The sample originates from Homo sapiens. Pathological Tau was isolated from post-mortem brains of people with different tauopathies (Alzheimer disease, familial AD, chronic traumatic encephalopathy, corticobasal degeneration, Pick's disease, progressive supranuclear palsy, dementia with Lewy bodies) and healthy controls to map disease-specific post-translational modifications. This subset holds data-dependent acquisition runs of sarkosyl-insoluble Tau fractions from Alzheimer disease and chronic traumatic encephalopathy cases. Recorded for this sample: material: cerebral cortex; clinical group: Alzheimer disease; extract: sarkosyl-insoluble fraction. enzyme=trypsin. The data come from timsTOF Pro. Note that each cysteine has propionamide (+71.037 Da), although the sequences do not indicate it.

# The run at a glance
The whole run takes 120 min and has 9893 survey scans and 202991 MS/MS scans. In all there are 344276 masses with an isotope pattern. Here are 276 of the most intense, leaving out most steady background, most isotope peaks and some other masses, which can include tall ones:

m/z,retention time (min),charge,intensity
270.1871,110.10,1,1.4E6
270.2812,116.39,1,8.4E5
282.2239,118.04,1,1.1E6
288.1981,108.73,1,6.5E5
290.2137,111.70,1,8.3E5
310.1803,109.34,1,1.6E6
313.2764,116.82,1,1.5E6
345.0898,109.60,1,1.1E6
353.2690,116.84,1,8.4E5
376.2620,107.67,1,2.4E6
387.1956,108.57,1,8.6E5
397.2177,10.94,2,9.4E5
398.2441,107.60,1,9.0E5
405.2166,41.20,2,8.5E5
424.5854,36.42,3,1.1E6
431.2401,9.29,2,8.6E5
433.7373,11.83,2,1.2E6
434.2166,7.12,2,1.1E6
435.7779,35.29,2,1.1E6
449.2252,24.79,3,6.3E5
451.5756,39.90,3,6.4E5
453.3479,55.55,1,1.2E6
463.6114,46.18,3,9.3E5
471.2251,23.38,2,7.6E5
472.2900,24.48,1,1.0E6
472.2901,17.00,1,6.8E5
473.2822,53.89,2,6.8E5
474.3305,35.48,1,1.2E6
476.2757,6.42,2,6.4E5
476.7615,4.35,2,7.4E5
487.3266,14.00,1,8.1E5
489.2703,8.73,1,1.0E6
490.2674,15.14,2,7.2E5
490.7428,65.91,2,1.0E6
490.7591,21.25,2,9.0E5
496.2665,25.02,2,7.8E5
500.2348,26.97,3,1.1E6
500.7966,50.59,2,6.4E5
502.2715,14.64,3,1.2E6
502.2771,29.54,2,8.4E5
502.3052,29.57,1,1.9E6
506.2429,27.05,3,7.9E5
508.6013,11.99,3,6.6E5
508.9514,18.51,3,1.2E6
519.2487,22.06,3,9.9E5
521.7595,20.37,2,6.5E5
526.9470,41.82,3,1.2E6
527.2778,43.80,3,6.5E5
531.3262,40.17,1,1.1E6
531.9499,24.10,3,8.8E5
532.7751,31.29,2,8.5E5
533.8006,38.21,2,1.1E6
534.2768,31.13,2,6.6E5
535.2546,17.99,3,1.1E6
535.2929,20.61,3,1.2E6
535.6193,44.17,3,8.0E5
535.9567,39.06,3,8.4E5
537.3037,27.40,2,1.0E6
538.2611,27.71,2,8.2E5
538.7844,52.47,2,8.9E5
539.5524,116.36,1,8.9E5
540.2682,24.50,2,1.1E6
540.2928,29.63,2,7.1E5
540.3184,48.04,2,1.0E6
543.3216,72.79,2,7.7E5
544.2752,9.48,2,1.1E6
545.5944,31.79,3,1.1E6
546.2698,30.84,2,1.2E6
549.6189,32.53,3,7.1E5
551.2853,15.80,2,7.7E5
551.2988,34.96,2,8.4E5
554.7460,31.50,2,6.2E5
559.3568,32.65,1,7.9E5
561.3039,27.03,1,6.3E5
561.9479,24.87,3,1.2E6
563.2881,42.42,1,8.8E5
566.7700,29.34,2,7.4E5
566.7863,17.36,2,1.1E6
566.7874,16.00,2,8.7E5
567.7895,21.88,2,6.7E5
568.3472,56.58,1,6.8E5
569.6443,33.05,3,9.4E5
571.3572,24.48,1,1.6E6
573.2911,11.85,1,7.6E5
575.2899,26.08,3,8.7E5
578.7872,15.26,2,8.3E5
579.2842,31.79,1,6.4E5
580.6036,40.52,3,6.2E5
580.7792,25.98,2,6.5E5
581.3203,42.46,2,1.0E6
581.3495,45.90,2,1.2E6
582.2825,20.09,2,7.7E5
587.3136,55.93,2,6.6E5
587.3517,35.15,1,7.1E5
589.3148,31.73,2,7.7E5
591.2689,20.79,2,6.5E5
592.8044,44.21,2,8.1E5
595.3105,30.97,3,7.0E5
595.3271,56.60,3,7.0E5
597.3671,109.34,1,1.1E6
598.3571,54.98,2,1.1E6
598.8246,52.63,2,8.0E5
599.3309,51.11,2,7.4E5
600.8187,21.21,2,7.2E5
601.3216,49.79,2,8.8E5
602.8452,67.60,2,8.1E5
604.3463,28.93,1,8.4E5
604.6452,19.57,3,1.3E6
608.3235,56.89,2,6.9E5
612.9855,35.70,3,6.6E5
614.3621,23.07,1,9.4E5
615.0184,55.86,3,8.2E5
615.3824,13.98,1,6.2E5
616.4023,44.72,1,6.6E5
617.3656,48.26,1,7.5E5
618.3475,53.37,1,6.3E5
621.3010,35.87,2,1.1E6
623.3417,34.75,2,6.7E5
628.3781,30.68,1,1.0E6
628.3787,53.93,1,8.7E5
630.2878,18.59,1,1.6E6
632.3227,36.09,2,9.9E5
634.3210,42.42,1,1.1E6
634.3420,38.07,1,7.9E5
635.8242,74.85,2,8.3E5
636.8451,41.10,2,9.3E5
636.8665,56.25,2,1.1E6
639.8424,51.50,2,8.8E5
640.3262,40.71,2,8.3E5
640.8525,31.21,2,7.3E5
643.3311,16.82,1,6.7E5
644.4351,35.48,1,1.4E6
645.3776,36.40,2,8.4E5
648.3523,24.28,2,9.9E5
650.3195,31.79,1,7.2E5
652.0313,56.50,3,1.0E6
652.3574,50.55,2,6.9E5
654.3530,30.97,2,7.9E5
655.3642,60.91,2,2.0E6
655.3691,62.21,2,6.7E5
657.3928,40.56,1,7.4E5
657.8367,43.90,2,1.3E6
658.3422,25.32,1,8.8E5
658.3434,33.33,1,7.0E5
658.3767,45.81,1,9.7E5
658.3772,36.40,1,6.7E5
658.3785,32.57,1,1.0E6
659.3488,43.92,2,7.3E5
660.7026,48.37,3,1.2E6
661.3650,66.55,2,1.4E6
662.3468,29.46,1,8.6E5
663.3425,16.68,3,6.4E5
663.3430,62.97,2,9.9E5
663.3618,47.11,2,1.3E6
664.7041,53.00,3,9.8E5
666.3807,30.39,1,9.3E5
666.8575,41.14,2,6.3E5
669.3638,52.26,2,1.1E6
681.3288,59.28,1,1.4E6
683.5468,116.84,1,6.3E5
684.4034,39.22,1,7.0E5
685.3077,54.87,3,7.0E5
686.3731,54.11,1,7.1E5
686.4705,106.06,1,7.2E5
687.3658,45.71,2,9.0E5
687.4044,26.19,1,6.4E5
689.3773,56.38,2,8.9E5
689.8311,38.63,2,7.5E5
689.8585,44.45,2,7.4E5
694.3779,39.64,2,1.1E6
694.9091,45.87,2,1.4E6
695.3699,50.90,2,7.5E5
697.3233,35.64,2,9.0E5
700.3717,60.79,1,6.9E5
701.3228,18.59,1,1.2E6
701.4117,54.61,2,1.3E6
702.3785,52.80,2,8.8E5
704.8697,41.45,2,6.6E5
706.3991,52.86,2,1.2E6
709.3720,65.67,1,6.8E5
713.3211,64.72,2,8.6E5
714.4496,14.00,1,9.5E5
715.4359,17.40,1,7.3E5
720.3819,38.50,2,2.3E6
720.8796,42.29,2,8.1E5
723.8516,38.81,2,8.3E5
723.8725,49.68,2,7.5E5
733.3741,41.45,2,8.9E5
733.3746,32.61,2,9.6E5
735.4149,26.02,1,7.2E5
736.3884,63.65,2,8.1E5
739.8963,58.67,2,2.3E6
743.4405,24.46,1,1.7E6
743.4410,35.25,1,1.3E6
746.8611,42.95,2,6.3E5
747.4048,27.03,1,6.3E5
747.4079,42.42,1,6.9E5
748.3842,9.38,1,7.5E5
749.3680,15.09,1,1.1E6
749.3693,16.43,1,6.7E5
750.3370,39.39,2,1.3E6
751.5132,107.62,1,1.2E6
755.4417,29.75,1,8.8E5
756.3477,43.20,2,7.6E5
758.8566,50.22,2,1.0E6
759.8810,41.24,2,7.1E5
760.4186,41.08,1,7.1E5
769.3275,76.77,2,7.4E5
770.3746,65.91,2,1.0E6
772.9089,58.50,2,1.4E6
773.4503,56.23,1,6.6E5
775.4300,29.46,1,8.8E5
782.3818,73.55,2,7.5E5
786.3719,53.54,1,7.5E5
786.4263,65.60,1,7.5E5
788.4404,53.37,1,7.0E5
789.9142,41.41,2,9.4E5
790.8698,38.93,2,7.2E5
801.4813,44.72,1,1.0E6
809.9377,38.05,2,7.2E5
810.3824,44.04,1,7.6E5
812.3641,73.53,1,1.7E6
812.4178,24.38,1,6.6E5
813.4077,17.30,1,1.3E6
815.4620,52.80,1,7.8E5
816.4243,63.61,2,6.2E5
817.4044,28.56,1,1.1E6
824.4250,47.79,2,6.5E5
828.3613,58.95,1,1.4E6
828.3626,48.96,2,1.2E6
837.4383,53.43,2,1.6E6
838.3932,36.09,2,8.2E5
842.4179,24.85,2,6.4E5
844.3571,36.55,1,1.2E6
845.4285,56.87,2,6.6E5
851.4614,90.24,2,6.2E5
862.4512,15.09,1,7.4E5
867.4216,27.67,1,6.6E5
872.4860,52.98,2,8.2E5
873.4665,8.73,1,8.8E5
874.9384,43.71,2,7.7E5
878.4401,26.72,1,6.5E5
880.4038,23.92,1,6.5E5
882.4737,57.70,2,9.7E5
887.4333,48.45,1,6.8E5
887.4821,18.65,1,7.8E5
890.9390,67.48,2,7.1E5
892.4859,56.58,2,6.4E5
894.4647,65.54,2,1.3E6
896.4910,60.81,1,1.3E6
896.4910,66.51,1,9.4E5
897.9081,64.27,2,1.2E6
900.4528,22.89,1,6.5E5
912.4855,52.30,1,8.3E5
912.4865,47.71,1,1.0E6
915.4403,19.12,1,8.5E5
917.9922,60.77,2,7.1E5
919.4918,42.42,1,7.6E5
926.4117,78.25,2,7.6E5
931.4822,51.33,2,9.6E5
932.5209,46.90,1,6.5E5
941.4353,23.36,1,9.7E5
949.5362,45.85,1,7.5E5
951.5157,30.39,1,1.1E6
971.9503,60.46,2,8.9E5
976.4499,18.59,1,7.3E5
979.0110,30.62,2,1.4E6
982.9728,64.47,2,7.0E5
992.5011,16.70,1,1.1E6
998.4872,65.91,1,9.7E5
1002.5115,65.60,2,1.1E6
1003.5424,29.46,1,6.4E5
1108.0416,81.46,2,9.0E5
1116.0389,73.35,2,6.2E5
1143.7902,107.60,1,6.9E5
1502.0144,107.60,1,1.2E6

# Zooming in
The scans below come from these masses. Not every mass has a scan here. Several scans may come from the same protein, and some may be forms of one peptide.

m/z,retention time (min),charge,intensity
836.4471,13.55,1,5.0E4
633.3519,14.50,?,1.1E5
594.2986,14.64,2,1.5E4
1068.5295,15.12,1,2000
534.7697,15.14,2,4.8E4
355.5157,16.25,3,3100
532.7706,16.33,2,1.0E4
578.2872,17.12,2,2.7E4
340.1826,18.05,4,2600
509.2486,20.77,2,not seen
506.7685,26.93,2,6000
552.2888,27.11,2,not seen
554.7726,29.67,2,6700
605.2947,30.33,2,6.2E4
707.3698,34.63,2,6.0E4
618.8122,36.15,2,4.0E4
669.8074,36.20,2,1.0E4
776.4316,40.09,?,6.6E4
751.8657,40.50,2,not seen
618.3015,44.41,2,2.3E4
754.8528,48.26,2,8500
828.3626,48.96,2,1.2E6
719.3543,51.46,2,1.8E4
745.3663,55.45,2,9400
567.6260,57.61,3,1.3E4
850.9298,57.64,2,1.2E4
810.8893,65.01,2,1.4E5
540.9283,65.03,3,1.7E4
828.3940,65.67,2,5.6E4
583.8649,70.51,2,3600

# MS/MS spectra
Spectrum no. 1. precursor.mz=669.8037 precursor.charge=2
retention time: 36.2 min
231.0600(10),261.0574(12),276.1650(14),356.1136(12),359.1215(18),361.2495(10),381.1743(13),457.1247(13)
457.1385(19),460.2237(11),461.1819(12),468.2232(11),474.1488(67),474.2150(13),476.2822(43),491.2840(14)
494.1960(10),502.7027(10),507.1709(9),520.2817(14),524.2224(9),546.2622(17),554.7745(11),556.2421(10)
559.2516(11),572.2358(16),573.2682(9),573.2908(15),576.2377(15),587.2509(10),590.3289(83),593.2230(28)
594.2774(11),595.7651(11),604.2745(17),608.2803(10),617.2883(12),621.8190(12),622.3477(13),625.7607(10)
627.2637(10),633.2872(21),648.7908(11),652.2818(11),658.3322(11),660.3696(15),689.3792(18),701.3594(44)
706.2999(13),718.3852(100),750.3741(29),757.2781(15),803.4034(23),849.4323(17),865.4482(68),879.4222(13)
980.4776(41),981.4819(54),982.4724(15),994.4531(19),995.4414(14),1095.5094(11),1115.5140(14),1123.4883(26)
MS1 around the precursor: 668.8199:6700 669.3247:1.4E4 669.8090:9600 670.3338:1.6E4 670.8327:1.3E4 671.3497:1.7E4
Fragment annotation: b_2 at 231.0600 | y_2 at 276.1650 | b_3 at 359.1215 | b_4-NH3 at 457.1247 | b_4 at 474.1488 | y_4 at 476.2822 | y_9-NH3++ at 546.2622 | y_9++ at 554.7745 | y_5-NH3 at 573.2908 | y_5 at 590.3289 | y_6-NH3 at 701.3594 | y_6 at 718.3852 | y_7 at 865.4482 | y_8 at 980.4776
Interpretation: DDQDFQNSLTR (high, 99%)
Protein: Phosphatidylinositol 5-phosphate 4-kinase type-2 alpha (PIP4K2A, P48426)

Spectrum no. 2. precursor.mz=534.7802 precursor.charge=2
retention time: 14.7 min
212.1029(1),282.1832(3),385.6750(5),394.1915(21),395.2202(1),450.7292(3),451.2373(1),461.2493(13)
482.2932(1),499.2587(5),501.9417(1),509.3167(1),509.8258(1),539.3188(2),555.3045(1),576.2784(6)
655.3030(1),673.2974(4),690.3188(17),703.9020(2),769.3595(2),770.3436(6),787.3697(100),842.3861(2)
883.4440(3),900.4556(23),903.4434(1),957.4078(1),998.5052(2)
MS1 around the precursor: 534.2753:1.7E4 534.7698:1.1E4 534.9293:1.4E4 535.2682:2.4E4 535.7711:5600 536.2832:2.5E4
Fragment annotation: int(PN) at 212.1029 | b_3 at 282.1832 | y_7-NH3++ at 385.6750 | y_7++ at 394.1915 | y_8++ at 450.7292 | y_4 at 461.2493 | y_9++ at 499.2587 | y_5 at 576.2784 | y_6-NH3 at 673.2974 | y_6 at 690.3188 | y_7-H2O at 769.3595 | y_7-NH3 at 770.3436 | y_7 at 787.3697 | y_8-NH3 at 883.4440 | y_8 at 900.4556
Interpretation: APLPNDSQAR (high, 99%)
Protein: Phosphatidylinositol 5-phosphate 4-kinase type-2 alpha (PIP4K2A, P48426)

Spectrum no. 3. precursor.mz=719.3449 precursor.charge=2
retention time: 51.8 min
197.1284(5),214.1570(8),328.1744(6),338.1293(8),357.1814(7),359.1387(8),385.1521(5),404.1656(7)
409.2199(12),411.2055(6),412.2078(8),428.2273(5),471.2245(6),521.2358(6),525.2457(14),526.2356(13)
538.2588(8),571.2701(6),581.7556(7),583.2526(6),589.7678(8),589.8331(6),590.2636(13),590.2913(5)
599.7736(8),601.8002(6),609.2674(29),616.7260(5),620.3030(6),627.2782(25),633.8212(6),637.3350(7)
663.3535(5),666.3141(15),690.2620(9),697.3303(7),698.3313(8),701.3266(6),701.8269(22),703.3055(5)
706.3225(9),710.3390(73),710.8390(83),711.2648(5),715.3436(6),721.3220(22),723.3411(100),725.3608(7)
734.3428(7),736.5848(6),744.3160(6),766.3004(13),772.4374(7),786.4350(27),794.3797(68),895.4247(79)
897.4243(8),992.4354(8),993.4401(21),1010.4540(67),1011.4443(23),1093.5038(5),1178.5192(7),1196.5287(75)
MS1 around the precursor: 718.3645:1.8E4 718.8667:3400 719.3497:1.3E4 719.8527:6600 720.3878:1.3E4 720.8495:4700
Fragment annotation: a_2 at 214.1570 | y_3 at 409.2199 | b_3-NH3 at 411.2055 | b_3 at 428.2273 | y_4-NH3 at 521.2358 | b_4-H2O at 525.2457 | b_4-NH3 at 526.2356 | y_4 at 538.2588 | y_10-H2O++ at 589.7678 | y_10-NH3++ at 590.2636 | b_5-NH3 at 627.2782 | y_5 at 666.3141 | b_6-H2O at 697.3303 | y_6-NH3 at 706.3225 | precursor-H2O++ at 710.3390 | precursor-NH3++ at 710.8390 | b_6 at 715.3436 | y_6 at 723.3411 | y_7 at 794.3797 | y_8 at 895.4247 | y_9-H2O at 992.4354 | y_9-NH3 at 993.4401 | y_9 at 1010.4540 | b_9-H2O at 1011.4443 | y_10-H2O at 1178.5192 | y_10 at 1196.5287
Interpretation: QIWDTAGQESFR (high, 99%)
Protein: Ras-related protein Rab-2A (RAB2A, P61019) (or a close relative)

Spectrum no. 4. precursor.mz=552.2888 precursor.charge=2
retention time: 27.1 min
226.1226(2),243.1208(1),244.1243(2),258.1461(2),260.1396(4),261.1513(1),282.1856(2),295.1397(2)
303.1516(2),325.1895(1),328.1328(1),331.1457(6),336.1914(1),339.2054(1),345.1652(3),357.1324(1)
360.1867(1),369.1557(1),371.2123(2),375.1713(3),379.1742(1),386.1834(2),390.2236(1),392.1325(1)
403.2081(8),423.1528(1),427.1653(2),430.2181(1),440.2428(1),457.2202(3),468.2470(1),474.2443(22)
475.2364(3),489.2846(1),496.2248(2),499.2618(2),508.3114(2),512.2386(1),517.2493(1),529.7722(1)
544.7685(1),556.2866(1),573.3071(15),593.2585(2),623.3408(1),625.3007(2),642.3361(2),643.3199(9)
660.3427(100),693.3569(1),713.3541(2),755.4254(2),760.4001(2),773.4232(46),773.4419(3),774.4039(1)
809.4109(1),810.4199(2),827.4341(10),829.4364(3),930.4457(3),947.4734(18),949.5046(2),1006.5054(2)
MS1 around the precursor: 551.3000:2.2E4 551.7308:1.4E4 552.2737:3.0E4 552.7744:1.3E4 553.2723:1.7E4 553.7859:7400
Fragment annotation: int(SVA) at 258.1461 | a_3 at 303.1516 | b_3 at 331.1457 | int(CIS) at 375.1713 | y_3-NH3 at 386.1834 | y_3 at 403.2081 | y_4-NH3 at 457.2202 | y_4 at 474.2443 | y_5-NH3 at 556.2866 | y_5 at 573.3071 | y_6-H2O at 642.3361 | y_6-NH3 at 643.3199 | y_6 at 660.3427 | y_7-H2O at 755.4254 | y_7 at 773.4232 | y_8-NH3 at 930.4457 | y_8 at 947.4734
Interpretation: GVCISVANNR (high, 99%)
Protein: Heterogeneous nuclear ribonucleoprotein R (HNRNPR, O43390) (or a close relative)

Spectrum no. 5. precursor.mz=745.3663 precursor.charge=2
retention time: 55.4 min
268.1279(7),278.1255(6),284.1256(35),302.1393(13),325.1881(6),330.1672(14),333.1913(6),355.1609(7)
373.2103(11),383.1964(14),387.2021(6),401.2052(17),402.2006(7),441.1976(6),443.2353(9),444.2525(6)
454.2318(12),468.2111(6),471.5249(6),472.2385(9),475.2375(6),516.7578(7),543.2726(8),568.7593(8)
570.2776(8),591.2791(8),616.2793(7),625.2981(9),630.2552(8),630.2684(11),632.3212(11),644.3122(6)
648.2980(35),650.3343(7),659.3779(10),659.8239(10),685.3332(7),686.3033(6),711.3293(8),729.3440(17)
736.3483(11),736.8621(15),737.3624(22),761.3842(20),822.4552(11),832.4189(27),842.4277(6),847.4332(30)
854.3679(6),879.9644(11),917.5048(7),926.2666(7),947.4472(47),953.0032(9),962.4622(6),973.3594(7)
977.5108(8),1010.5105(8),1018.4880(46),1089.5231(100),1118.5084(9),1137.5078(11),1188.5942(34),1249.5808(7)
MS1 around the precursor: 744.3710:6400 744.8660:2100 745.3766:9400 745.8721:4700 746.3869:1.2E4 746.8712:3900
Fragment annotation: b_3-H2O at 284.1256 | b_3 at 302.1393 | int(TEV) at 330.1672 | y_2 at 333.1913 | a_4 at 373.2103 | b_4-H2O at 383.1964 | b_4 at 401.2052 | b_5-H2O at 454.2318 | b_5 at 472.2385 | b_6 at 543.2726 | y_4 at 591.2791 | y_5 at 648.2980 | b_8-H2O at 711.3293 | b_8 at 729.3440 | precursor-H2O++ at 736.3483 | y_6 at 761.3842 | y_7 at 832.4189 | b_9 at 842.4277 | y_8 at 947.4472 | y_9 at 1018.4880 | y_10 at 1089.5231 | y_11 at 1188.5942
Interpretation: ATEVAADALGEEWK (high, 99%)
Protein: Small ribosomal subunit protein eS6 (RPS6, P62753)

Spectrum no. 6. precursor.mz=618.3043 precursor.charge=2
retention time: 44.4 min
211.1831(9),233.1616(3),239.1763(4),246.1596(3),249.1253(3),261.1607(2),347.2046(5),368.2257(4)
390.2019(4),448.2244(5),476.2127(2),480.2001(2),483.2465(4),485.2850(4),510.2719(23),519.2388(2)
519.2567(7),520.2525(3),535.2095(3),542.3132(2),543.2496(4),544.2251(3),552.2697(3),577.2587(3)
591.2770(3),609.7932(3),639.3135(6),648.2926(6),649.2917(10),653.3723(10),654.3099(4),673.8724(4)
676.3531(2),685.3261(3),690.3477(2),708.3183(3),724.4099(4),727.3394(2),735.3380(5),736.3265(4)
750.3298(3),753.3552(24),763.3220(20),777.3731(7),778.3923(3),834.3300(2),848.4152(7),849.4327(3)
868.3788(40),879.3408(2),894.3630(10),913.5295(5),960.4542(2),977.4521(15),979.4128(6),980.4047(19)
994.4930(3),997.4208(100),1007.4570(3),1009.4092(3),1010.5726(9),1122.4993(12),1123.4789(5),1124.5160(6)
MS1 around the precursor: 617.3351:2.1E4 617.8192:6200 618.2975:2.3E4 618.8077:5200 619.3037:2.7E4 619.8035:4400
Fragment annotation: a_2 at 211.1831 | b_2 at 239.1763 | y_2 at 246.1596 | y_3 at 347.2046 | b_4 at 483.2465 | y_4 at 510.2719 | precursor-NH3++ at 609.7932 | y_5 at 639.3135 | b_6-H2O at 708.3183 | y_6-H2O at 735.3380 | y_6-NH3 at 736.3265 | y_6 at 753.3552 | y_7 at 868.3788 | y_8-H2O at 979.4128 | y_8-NH3 at 980.4047 | y_8 at 997.4208
Interpretation: (+26)-VIEDNEYTAR (medium, 80%)
Protein: Tyrosine-protein kinase Lyn (LYN, P07948) (or a close relative), if the peptide is right

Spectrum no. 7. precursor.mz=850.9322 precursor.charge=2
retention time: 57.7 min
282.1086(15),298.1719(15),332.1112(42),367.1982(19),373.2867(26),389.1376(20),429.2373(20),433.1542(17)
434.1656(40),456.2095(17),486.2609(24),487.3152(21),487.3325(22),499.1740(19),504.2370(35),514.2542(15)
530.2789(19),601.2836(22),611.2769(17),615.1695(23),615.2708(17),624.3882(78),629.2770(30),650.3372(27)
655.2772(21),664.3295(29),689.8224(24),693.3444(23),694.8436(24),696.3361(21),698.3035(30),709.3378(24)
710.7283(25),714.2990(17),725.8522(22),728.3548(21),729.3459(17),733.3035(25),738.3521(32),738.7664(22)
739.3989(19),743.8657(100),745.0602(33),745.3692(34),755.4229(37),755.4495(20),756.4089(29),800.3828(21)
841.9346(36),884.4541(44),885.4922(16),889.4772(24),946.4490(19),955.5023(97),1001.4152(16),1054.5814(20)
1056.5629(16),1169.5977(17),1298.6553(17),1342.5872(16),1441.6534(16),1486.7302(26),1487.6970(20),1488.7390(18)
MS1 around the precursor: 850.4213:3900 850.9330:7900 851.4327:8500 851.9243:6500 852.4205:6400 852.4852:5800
Fragment annotation: b_3-H2O at 298.1719 | int(SED) at 332.1112 | y_3 at 373.2867 | y_4 at 487.3325 | b_5-H2O at 514.2542 | y_5 at 624.3882 | b_6-H2O at 629.2770 | y_12++ at 693.3444 | b_7-H2O at 728.3548 | y_13++ at 743.8657 | y_6 at 755.4229 | precursor-H2O++ at 841.9346 | y_7 at 884.4541 | b_9 at 946.4490 | y_8 at 955.5023 | y_9 at 1054.5814 | y_10 at 1169.5977 | y_11 at 1298.6553 | b_13 at 1441.6534 | y_13 at 1486.7302
Interpretation: TITSEDVAEMHNILK (high, 99%)
Protein: Phosphatidylinositol 5-phosphate 4-kinase type-2 alpha (PIP4K2A, P48426)

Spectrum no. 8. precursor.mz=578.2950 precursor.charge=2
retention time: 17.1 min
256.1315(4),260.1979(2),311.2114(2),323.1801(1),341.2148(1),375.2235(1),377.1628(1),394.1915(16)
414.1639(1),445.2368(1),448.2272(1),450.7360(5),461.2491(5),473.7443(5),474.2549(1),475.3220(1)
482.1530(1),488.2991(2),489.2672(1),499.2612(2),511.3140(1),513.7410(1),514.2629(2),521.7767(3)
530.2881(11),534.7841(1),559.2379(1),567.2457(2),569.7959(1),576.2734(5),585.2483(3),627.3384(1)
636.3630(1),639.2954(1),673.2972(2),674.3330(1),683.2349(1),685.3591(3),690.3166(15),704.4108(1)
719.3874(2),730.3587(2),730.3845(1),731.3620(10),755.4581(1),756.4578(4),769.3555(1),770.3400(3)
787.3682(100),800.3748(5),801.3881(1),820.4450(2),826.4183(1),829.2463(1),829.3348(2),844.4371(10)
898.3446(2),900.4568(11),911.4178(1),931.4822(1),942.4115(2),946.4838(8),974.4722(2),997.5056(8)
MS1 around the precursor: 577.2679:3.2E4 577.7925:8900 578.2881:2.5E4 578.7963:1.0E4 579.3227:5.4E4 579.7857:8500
Against scan 2, this peptide measures about 87.03 Da heavier. The peaks in common include that scan's y_4, y_5, y_6, y_7, y_7++, y_8, y_8++ and y_9++.
Fragment annotation: b_3 at 256.1315 | y_7++ at 394.1915 | int(PNDS) at 414.1639 | y_8++ at 450.7360 | y_4 at 461.2491 | y_9++ at 499.2612 | y_10++ at 534.7841 | y_5-NH3 at 559.2379 | y_5 at 576.2734 | y_6-NH3 at 673.2972 | y_6 at 690.3166 | y_7-H2O at 769.3555 | y_7-NH3 at 770.3400 | y_7 at 787.3682 | y_8 at 900.4568 | y_9 at 997.5056
Interpretation: SAPLPNDSQAR (high, 99%)
Protein: Phosphatidylinositol 5-phosphate 4-kinase type-2 alpha (PIP4K2A, P48426)

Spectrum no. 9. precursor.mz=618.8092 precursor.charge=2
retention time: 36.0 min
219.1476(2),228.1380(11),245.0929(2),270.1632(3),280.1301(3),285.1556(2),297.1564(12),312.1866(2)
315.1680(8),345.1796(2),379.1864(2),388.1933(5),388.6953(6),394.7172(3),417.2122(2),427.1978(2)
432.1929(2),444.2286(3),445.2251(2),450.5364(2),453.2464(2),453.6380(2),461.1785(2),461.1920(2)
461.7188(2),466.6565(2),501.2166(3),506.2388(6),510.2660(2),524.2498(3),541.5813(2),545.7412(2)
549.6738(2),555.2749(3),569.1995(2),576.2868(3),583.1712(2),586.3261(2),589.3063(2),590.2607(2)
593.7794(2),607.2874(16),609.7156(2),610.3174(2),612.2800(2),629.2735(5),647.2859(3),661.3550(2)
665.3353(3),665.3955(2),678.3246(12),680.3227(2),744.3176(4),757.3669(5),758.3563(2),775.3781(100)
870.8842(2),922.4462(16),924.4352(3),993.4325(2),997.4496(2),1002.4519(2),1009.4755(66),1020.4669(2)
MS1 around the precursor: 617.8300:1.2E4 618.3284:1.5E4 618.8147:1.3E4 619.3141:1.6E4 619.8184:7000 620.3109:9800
Fragment annotation: b_2 at 228.1380 | b_3-H2O at 297.1564 | b_3 at 315.1680 | y_7-H2O++ at 379.1864 | y_7++ at 388.1933 | int(FPAT) at 417.2122 | y_3-NH3 at 432.1929 | b_4-H2O at 444.2286 | int(TGCQ) at 461.1785 | int(PATGC) at 501.2166 | y_4 at 506.2388 | y_5-NH3 at 590.2607 | y_5 at 607.2874 | int(PATGCQ) at 629.2735 | y_6 at 678.3246 | y_7-H2O at 757.3669 | y_7-NH3 at 758.3563 | y_7 at 775.3781 | y_8 at 922.4462 | y_9 at 1009.4755
Interpretation: NISFPATGCQK (high, 99%)
Protein: Small ribosomal subunit protein eS6 (RPS6, P62753)

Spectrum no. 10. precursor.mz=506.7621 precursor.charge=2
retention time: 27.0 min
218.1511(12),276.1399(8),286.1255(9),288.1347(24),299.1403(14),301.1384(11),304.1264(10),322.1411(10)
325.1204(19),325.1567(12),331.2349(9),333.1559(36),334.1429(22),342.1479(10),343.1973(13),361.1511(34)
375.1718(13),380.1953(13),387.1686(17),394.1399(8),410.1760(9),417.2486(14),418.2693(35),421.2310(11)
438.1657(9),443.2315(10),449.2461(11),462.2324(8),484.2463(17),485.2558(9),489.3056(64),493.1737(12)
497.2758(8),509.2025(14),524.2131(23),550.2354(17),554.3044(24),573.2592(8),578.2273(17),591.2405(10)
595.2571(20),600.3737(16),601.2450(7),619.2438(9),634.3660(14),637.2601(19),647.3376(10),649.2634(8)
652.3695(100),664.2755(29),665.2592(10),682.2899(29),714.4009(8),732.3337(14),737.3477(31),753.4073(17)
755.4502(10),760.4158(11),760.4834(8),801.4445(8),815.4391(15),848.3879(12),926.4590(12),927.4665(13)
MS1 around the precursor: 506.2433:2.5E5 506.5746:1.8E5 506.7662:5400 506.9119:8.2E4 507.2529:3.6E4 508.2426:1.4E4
Fragment annotation: y_2 at 218.1511 | int(YAS) at 322.1411 | y_3 at 331.2349 | a_3 at 333.1559 | int(ASIA) at 343.1973 | b_3 at 361.1511 | int(T(-h2o)YY) at 410.1760 | y_4 at 418.2693 | y_5 at 489.3056 | b_4 at 524.2131 | b_5-NH3 at 578.2273 | b_5 at 595.2571 | y_6-H2O at 634.3660 | y_6 at 652.3695 | b_6-H2O at 664.2755 | b_6-NH3 at 665.2592 | b_6 at 682.2899 | y_7 at 815.4391 | b_8-H2O at 848.3879
Interpretation: NT(-h2o)YYASIAK (fairly high, 90%)
Protein: Medium-chain specific acyl-CoA dehydrogenase, mitochondrial (ACADM, P11310)

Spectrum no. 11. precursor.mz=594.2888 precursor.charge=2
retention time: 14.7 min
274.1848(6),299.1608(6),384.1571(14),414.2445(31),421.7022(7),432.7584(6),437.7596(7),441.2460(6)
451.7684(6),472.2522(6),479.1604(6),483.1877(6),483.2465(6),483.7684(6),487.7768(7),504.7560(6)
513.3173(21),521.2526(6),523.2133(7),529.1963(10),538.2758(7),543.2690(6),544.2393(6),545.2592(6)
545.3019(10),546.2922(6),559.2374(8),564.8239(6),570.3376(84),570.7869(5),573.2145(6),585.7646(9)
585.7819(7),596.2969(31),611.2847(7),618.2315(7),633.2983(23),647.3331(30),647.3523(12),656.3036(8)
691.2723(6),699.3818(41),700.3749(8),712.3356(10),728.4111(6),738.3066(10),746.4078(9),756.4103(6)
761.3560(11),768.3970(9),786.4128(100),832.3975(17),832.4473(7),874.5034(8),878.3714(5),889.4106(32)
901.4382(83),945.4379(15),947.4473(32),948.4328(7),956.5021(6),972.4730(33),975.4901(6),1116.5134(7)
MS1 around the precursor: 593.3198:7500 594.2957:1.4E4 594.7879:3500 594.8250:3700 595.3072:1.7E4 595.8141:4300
Fragment annotation: b_5-H2O at 384.1571 | y_4 at 414.2445 | y_5 at 513.3173 | y_11-H2O++ at 521.2526 | y_6 at 570.3376 | precursor-NH3++ at 585.7646 | b_7 at 618.2315 | y_7 at 699.3818 | y_8-H2O at 768.3970 | y_8 at 786.4128 | y_9 at 901.4382 | y_10 at 972.4730 | y_12 at 1116.5134
Interpretation: AGSADSEGVAAPR (high, 99%)
Protein: ProSAAS (PCSK1N, Q9UHG2)

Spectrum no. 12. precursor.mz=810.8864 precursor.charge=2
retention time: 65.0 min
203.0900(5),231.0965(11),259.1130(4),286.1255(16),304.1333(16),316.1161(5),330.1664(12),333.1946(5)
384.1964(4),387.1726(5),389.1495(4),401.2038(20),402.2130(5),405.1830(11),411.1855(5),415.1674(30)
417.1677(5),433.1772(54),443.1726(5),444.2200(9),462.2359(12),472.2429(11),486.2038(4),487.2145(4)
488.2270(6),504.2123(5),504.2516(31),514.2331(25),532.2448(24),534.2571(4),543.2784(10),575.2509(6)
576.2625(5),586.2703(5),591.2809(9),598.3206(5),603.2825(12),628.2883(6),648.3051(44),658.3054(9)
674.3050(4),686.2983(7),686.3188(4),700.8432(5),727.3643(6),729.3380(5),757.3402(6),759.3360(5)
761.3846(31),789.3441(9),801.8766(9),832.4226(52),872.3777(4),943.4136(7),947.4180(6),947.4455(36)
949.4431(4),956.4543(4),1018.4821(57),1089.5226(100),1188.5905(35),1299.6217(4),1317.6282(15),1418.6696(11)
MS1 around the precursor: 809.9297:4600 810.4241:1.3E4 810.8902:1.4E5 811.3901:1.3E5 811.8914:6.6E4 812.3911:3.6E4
Relative to scan 5, the neutral mass is about 131.04 Da heavier. Shared peaks include that scan's y_4, y_5, y_6, y_7, y_8, y_9, y_10 and y_11. Shifted by that mass: scan 5's b_3 to 433.1772 (b_4 here), b_4 to 532.2448 (b_5 here), b_5 to 603.2825 (b_6 here).
Fragment annotation: int(TE) at 231.0965 | b_3-H2O at 286.1255 | b_3 at 304.1333 | int(GEE) at 316.1161 | int(TEV) at 330.1664 | y_2 at 333.1946 | int(ATEV) at 401.2038 | a_4 at 405.1830 | b_4-H2O at 415.1674 | b_4 at 433.1772 | y_3-H2O at 444.2200 | y_3 at 462.2359 | a_5 at 504.2516 | b_5-H2O at 514.2331 | b_5 at 532.2448 | y_4 at 591.2809 | b_6 at 603.2825 | y_5 at 648.3051 | y_13-H2O++ at 700.8432 | y_6 at 761.3846 | b_8 at 789.3441 | precursor-H2O++ at 801.8766 | y_7 at 832.4226 | y_8 at 947.4455 | y_9 at 1018.4821 | y_10 at 1089.5226 | y_11 at 1188.5905 | y_12-H2O at 1299.6217 | y_12 at 1317.6282 | y_13 at 1418.6696
Interpretation: MATEVAADALGEEWK (high, 99%)
Protein: Small ribosomal subunit protein eS6 (RPS6, P62753)

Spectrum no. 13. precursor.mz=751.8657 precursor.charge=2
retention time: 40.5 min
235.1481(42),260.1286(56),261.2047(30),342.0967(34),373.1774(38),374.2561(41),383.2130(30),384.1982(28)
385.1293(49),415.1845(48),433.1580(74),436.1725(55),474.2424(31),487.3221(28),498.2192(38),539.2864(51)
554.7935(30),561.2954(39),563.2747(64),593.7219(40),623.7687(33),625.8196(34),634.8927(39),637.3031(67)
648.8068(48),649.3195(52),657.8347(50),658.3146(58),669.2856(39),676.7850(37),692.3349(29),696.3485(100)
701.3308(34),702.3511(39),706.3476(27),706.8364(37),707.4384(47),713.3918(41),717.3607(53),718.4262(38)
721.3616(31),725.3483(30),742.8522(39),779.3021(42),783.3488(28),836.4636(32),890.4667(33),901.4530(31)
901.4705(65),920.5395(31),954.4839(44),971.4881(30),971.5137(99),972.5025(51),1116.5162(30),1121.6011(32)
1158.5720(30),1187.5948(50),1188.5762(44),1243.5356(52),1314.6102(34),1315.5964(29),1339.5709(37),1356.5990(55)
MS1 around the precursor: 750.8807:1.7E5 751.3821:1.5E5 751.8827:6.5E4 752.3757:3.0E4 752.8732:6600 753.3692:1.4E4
Fragment annotation: b_4 at 433.1580 | y_4 at 487.3221 | y_11-H2O++ at 648.8068 | y_11-NH3++ at 649.3195 | y_12-H2O++ at 692.3349 | y_12++ at 701.3308 | precursor-H2O++ at 742.8522 | y_8-NH3 at 954.4839 | y_8 at 971.4881 | b_11 at 1243.5356 | y_11 at 1314.6102 | b_12-NH3 at 1339.5709 | b_12 at 1356.5990
Interpretation: TSEDVAEM(ox)HNILK (high, 98%)
Protein: Phosphatidylinositol 5-phosphate 4-kinase type-2 alpha (PIP4K2A, P48426)

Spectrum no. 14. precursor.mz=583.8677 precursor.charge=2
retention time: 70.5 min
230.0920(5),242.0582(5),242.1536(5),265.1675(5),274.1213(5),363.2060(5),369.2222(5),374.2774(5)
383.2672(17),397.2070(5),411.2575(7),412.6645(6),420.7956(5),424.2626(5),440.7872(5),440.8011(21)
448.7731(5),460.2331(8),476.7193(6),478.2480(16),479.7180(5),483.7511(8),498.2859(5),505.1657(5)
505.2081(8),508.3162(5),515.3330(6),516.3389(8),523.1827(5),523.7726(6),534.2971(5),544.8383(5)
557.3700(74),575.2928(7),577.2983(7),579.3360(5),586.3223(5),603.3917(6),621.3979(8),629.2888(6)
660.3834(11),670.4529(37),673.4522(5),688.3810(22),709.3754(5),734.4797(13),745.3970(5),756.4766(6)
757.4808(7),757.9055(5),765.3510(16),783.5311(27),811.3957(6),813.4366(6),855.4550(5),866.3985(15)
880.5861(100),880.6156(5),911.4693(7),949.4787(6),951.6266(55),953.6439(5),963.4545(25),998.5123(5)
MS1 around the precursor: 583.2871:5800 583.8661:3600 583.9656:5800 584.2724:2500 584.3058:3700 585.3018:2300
Fragment annotation: y_7-H2O++ at 383.2672 | y_8++ at 440.8011 | int(PLLPS) at 508.3162 | y_5 at 557.3700 | int(PLLPSL) at 621.3979 | y_6 at 670.4529 | y_7 at 783.5311 | y_8 at 880.5861 | y_9 at 951.6266
Interpretation: SQAPLLPSLLK (high, 99%)
Protein: Hamartin (TSC1, Q92574)

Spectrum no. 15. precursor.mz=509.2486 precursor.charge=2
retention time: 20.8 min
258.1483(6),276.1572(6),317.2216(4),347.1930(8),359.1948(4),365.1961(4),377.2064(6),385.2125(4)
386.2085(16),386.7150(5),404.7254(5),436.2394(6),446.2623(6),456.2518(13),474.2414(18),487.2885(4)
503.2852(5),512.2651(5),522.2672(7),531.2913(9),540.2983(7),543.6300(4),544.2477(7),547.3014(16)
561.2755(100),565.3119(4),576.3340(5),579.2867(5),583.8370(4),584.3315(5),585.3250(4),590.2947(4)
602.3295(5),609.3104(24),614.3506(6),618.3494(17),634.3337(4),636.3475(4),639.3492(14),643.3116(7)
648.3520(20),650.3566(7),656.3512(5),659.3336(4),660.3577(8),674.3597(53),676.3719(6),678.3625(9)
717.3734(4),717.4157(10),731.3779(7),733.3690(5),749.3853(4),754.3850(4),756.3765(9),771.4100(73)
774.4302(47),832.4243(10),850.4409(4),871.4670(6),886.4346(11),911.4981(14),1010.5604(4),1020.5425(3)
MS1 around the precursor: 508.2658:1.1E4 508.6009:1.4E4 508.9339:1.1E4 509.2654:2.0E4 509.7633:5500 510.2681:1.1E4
Fragment annotation: y_7-H2O++ at 377.2064 | y_7++ at 386.2085 | y_4 at 474.2414 | b_5 at 544.2477 | y_5 at 561.2755 | y_6-H2O at 656.3512 | y_6 at 674.3597 | y_7-NH3 at 754.3850 | y_7 at 771.4100 | y_8 at 886.4346
Interpretation: MDPLSGQNR (high, 99%)
Protein: Heterogeneous nuclear ribonucleoprotein R (HNRNPR, O43390)

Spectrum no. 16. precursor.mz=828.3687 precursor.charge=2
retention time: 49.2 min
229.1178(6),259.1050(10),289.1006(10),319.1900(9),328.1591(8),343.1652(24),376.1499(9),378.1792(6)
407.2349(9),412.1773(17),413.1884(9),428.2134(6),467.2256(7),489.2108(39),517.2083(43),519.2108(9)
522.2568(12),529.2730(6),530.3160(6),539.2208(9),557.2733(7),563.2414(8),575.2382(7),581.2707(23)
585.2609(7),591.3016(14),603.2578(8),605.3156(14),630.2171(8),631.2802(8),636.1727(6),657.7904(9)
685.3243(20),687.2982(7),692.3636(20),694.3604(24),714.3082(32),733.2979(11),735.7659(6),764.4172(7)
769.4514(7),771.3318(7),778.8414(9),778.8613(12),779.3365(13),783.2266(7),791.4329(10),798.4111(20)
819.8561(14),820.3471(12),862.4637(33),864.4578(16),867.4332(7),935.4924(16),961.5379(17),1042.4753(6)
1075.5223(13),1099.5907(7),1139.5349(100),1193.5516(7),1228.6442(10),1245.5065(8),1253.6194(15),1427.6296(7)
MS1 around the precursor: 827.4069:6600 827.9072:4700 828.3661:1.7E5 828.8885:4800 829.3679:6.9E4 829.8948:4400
Fragment annotation: b_2 at 229.1178 | b_3 at 343.1652 | y_3 at 407.2349 | a_4 at 489.2108 | b_4 at 517.2083 | y_4 at 522.2568 | int(YDIM(ox)) at 539.2208 | y_5 at 685.3243 | y_11++ at 714.3082 | y_12++ at 778.8414 | y_12++ M+1 at 779.3365 | y_6 at 798.4111 | precursor-NH3++ at 819.8561 | y_8 at 1042.4753 | y_9 at 1139.5349 | y_11 at 1427.6296
Interpretation: VENCPDELYDIM(ox)K (high, 99%)
Protein: Tyrosine-protein kinase Lyn (LYN, P07948)

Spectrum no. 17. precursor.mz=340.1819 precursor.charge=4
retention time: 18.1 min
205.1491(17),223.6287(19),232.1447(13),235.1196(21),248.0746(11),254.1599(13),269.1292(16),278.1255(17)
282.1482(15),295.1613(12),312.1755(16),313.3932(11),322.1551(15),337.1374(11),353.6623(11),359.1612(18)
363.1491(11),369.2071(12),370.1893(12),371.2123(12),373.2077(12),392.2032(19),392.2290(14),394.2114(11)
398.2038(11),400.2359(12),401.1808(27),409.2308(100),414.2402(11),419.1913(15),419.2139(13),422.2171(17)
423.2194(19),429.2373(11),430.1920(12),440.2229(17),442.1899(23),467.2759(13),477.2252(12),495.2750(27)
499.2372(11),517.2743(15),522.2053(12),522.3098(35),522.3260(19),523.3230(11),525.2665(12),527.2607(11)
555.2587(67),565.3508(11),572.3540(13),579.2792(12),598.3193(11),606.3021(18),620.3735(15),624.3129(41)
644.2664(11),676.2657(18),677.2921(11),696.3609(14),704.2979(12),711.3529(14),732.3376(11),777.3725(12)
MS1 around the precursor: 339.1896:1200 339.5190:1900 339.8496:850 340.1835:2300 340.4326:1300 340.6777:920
Fragment annotation: b_5-H2O++ at 269.1292 | b_5++ at 278.1255 | y_2 at 312.1755 | y_3-NH3 at 392.2032 | b_3 at 401.1808 | y_3 at 409.2308 | int(ERPG) at 440.2229 | y_4 at 522.3098 | b_5 at 555.2587
Interpretation: DERPGPSPLPHR (low, 55%)
Protein: U1 small nuclear ribonucleoprotein 70 kDa (SNRNP70, P08621), if the peptide is right

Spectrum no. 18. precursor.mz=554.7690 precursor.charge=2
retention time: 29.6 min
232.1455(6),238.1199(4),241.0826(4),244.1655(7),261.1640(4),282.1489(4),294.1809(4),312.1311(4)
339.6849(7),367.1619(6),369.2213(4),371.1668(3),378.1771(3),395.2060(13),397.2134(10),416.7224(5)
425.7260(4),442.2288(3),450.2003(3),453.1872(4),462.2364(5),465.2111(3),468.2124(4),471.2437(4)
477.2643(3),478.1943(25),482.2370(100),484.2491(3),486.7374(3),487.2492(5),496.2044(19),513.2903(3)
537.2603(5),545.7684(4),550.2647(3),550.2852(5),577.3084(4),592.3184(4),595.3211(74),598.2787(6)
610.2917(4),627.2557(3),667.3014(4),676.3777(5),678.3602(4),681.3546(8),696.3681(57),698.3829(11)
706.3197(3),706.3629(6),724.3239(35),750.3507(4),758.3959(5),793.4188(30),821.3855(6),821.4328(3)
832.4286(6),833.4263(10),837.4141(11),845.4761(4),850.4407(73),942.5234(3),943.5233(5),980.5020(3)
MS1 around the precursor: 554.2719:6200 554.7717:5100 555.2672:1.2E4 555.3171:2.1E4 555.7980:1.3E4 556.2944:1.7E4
Fragment annotation: b_2-H2O at 241.0826 | y_6-H2O++ at 339.6849 | y_3-NH3 at 378.1771 | y_3 at 395.2060 | y_7++ at 397.2134 | y_8-H2O++ at 416.7224 | y_8++ at 425.7260 | y_4-NH3 at 465.2111 | y_4 at 482.2370 | b_5-H2O at 496.2044 | precursor-H2O++ at 545.7684 | y_5-H2O at 577.3084 | y_5 at 595.3211 | y_6-H2O at 678.3602 | y_6 at 696.3681 | y_7 at 793.4188 | y_8-H2O at 832.4286 | y_8-NH3 at 833.4263 | y_8 at 850.4407
Interpretation: EEGPTLSYGR (high, 99%)
Protein: Matrin-3 (MATR3, P43243)

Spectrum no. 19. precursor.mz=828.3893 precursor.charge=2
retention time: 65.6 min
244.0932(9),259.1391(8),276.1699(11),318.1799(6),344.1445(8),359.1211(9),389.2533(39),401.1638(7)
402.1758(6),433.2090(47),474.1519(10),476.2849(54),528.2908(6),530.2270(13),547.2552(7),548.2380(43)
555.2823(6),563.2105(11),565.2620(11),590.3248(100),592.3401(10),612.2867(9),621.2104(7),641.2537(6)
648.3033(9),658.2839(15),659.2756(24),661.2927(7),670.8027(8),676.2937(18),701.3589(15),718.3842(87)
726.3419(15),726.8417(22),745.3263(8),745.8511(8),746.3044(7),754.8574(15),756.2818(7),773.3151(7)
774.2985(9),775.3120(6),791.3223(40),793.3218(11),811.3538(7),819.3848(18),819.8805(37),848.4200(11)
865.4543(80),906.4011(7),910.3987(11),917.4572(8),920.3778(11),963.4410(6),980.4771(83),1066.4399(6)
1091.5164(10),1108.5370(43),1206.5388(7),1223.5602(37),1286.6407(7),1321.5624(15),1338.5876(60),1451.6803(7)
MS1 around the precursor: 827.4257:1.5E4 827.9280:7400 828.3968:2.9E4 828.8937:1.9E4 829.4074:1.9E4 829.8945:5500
Compared with scan 1, this peptide measures about 317.17 Da heavier. The peaks in common include that scan's y_2, y_4, y_5, y_6, y_7 and y_8. Shifted by that mass: that scan's b_2 to 548.2380 (b_5 here), b_3 to 676.2937 (b_6 here), b_4 to 791.3223 (b_7 here).
Fragment annotation: int(DQ) at 244.0932 | y_2-NH3 at 259.1391 | y_2 at 276.1699 | b_3 at 318.1799 | int(IDD) at 344.1445 | int(DDQ) at 359.1211 | y_3 at 389.2533 | int(GIDD) at 401.1638 | b_4 at 433.2090 | y_4 at 476.2849 | b_5-H2O at 530.2270 | b_5 at 548.2380 | y_5 at 590.3248 | y_10++ at 612.2867 | a_6 at 648.3033 | b_6-H2O at 658.2839 | b_6-NH3 at 659.2756 | y_11-NH3++ at 661.2927 | b_6 at 676.2937 | y_6-NH3 at 701.3589 | y_6 at 718.3842 | y_12++ at 726.3419 | y_12++ M+1 at 726.8417 | y_13-H2O++ at 745.8511 | y_13++ at 754.8574 | b_7-H2O at 773.3151 | b_7-NH3 at 774.2985 | b_7 at 791.3223 | precursor-H2O++ at 819.3848 | precursor-NH3++ at 819.8805 | y_7-NH3 at 848.4200 | y_7 at 865.4543 | b_8-H2O at 920.3778 | y_8-NH3 at 963.4410 | y_8 at 980.4771 | b_9 at 1066.4399 | y_9-NH3 at 1091.5164 | y_9 at 1108.5370 | y_10-NH3 at 1206.5388 | y_10 at 1223.5602 | y_11-NH3 at 1321.5624 | y_11 at 1338.5876 | y_12 at 1451.6803
Interpretation: FGIDDQDFQNSLTR (high, 99%)
Protein: Phosphatidylinositol 5-phosphate 4-kinase type-2 alpha (PIP4K2A, P48426)

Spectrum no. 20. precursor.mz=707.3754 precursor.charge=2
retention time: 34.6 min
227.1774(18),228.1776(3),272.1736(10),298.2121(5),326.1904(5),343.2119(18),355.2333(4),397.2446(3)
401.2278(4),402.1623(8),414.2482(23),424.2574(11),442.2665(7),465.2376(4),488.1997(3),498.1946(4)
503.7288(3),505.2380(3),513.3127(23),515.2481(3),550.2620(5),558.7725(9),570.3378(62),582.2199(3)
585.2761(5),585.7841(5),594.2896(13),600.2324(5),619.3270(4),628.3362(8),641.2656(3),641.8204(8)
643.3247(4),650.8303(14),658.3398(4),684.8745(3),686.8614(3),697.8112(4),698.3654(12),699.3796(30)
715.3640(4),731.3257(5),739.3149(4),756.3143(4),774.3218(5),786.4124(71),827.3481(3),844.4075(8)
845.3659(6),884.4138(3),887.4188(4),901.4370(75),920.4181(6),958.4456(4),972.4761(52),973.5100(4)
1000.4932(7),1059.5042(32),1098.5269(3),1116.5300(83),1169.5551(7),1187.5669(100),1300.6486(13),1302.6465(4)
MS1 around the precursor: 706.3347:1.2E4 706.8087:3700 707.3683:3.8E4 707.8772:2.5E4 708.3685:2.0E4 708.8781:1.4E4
Against scan 11, this peptide measures about 226.17 Da heavier. Shared peaks include scan 11's y_4, y_6, y_7, y_8, y_10 and y_12. Moved by the same mass: that scan's b_7 to 844.4075 (b_9 here).
Fragment annotation: b_2 at 227.1774 | y_2 at 272.1736 | b_3 at 298.2121 | y_3 at 343.2119 | b_4 at 355.2333 | y_4 at 414.2482 | b_5-H2O at 424.2574 | b_5 at 442.2665 | b_6 at 513.3127 | y_12-NH3++ at 550.2620 | y_12++ at 558.7725 | y_6 at 570.3378 | y_13-H2O++ at 585.2761 | y_13-NH3++ at 585.7841 | y_13++ at 594.2896 | b_7 at 628.3362 | y_14-H2O++ at 641.8204 | y_14++ at 650.8303 | precursor-H2O++ at 698.3654 | y_7 at 699.3796 | b_8 at 715.3640 | y_8 at 786.4124 | b_9 at 844.4075 | y_9-NH3 at 884.4138 | b_10 at 901.4370 | y_10 at 972.4761 | b_11 at 1000.4932 | y_11 at 1059.5042 | y_12-H2O at 1098.5269 | y_12 at 1116.5300 | y_13-H2O at 1169.5551 | y_13 at 1187.5669 | y_14 at 1300.6486
Interpretation: ILAGSADSEGVAAPR (high, 99%)
Protein: ProSAAS (PCSK1N, Q9UHG2)

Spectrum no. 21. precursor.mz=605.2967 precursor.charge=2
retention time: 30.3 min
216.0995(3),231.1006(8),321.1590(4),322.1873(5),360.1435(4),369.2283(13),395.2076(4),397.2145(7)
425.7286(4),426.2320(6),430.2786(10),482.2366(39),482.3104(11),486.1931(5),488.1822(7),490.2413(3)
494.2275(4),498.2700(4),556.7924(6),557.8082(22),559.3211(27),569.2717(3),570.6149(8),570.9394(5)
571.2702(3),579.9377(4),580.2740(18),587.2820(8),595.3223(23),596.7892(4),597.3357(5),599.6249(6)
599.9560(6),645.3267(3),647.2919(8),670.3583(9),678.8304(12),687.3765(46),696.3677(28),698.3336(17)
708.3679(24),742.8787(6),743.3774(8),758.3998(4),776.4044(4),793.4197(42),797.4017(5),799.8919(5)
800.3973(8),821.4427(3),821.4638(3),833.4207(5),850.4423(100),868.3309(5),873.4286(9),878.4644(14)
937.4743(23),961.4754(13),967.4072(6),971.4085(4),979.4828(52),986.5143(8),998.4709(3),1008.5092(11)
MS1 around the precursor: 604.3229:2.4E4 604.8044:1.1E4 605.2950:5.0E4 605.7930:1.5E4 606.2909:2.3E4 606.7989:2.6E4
Compared with scan 18, the neutral mass is about 101.06 Da heavier. The peaks in common include that scan's y_3, y_4, y_5, y_6, y_7, y_7++, y_8 and y_8++.
Fragment annotation: b_2 at 231.1006 | b_3 at 360.1435 | y_3 at 395.2076 | y_7++ at 397.2145 | y_8++ at 425.7286 | y_4 at 482.2366 | y_9++ at 490.2413 | y_5 at 595.3223 | precursor-NH3++ at 596.7892 | y_6 at 696.3677 | y_7-NH3 at 776.4044 | y_7 at 793.4197 | y_8-NH3 at 833.4207 | y_8 at 850.4423 | y_9-H2O at 961.4754 | y_9 at 979.4828
Interpretation: TEEGPTLSYGR (high, 99%)
Protein: Matrin-3 (MATR3, P43243)
Apparently also in the isolation window: EAASYQEALAR (2+, m/z 604.80): y_4 at 430.2786 | y_5 at 559.3211 | y_6 at 687.3765 | y_8 at 937.4743 | y_9 at 1008.5092

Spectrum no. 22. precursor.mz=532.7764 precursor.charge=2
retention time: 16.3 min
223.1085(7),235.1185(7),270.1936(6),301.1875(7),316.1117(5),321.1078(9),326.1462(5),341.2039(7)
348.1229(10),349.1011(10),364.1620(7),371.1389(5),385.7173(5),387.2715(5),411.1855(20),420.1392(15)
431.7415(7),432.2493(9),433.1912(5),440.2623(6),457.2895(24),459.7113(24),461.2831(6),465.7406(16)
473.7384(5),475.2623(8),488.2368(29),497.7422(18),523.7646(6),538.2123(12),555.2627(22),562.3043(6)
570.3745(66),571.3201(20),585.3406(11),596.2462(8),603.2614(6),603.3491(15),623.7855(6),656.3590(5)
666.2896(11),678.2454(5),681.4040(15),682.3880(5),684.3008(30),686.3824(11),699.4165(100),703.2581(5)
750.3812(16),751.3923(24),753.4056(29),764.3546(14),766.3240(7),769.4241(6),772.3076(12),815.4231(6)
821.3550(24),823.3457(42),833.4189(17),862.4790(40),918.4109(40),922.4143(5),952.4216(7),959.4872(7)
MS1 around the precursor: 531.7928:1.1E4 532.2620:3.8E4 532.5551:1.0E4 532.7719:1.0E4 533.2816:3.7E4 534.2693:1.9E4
Fragment annotation: y_3 at 301.1875 | y_6-H2O++ at 341.2039 | b_3-H2O at 348.1229 | y_7++ at 431.7415 | y_4-NH3 at 440.2623 | y_4 at 457.2895 | y_8++ at 475.2623 | precursor-H2O++ at 523.7646 | y_5 at 570.3745 | y_6-H2O at 681.4040 | y_6-NH3 at 682.3880 | y_6 at 699.4165 | b_6 at 764.3546 | y_7 at 862.4790
Interpretation: DSYEIRPGK (high, 99%)
Protein: Heterogeneous nuclear ribonucleoprotein R (HNRNPR, O43390)

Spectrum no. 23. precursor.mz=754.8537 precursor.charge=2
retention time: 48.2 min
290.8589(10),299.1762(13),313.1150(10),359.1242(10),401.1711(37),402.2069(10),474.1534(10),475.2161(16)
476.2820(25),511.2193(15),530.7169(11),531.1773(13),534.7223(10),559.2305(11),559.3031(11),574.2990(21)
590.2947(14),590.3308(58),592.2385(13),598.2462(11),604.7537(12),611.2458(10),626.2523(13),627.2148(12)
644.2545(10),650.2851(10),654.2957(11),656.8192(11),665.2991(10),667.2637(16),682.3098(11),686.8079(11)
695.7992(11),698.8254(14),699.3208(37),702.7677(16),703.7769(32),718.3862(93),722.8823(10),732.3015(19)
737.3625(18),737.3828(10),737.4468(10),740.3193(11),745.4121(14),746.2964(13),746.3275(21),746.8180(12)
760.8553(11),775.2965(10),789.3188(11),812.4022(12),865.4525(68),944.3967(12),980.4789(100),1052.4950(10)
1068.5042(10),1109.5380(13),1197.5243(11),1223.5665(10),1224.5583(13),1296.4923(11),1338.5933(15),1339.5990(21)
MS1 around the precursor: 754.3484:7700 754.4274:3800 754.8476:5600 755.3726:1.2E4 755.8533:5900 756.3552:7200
Against scan 19, the neutral mass is about 147.07 Da lighter. Shared peaks include scan 19's y_4, y_5, y_6, y_7, y_8, y_10 and y_11. Shifted by that mass: scan 19's b_5 to 401.1711 (b_4 here), b_7 to 644.2545 (b_6 here).
Fragment annotation: b_4 at 401.1711 | y_4 at 476.2820 | b_5-H2O at 511.2193 | y_5 at 590.3308 | b_6 at 644.2545 | y_6 at 718.3862 | y_7 at 865.4525 | y_8 at 980.4789 | y_10 at 1223.5665 | y_11 at 1338.5933 | y_11 M+1 at 1339.5990
Interpretation: GIDDQDFQNSLTR (high, 99%)
Protein: Phosphatidylinositol 5-phosphate 4-kinase type-2 alpha (PIP4K2A, P48426)

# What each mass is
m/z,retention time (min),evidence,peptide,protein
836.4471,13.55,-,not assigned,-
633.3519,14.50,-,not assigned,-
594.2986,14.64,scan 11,AGSADSEGVAAPR,PCSK1N
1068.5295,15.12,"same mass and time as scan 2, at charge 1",APLPNDSQAR,PIP4K2A
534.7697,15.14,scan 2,APLPNDSQAR,PIP4K2A
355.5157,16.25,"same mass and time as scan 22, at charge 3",DSYEIRPGK,HNRNPR
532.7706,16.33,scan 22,DSYEIRPGK,HNRNPR
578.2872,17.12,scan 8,SAPLPNDSQAR,PIP4K2A
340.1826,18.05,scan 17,DERPGPSPLPHR (uncertain),"SNRNP70, if the peptide is right"
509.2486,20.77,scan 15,MDPLSGQNR,HNRNPR
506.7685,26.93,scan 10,NT(-h2o)YYASIAK,ACADM
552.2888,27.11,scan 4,GVCISVANNR,HNRNPR (or a close relative)
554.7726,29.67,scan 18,EEGPTLSYGR,MATR3
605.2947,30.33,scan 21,TEEGPTLSYGR,MATR3
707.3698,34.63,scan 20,ILAGSADSEGVAAPR,PCSK1N
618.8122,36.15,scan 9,NISFPATGCQK,RPS6
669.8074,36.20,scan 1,DDQDFQNSLTR,PIP4K2A
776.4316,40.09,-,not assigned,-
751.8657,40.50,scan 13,TSEDVAEM(ox)HNILK,PIP4K2A
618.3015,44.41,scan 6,(+26)-VIEDNEYTAR (uncertain),"LYN (or a close relative), if the peptide is right"
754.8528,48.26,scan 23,GIDDQDFQNSLTR,PIP4K2A
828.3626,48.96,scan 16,VENCPDELYDIM(ox)K,LYN
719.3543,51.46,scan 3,QIWDTAGQESFR,RAB2A (or a close relative)
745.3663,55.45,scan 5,ATEVAADALGEEWK,RPS6
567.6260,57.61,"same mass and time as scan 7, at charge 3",TITSEDVAEMHNILK,PIP4K2A
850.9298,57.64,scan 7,TITSEDVAEMHNILK,PIP4K2A
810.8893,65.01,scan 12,MATEVAADALGEEWK,RPS6
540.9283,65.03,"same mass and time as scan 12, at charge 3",MATEVAADALGEEWK,RPS6
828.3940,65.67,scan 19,FGIDDQDFQNSLTR,PIP4K2A
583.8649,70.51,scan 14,SQAPLLPSLLK,TSC1

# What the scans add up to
- Scans 1, 2, 7, 8, 13, 19 and 23: 7 peptides of Phosphatidylinositol 5-phosphate 4-kinase type-2 alpha (PIP4K2A, P48426). These scans cover residues 105-129 and 146-160 of its 406 residues.
- Scans 4, 15 and 22: 3 peptides of Heterogeneous nuclear ribonucleoprotein R (HNRNPR, O43390). These scans cover residues 198-206, 227-235 and 238-247 of its 633 residues. 1 of the peptides could also come from a close relative.
- Scans 5, 9 and 12: 3 peptides of Small ribosomal subunit protein eS6 (RPS6, P62753). These scans cover residues 4-14 and 32-46 of its 249 residues.
- Scans 11 and 20: 2 peptides of ProSAAS (PCSK1N, Q9UHG2). These scans cover residues 202-216 of its 260 residues.
- Scans 18 and 21: 2 peptides of Matrin-3 (MATR3, P43243). These scans cover residues 150-160 of its 847 residues.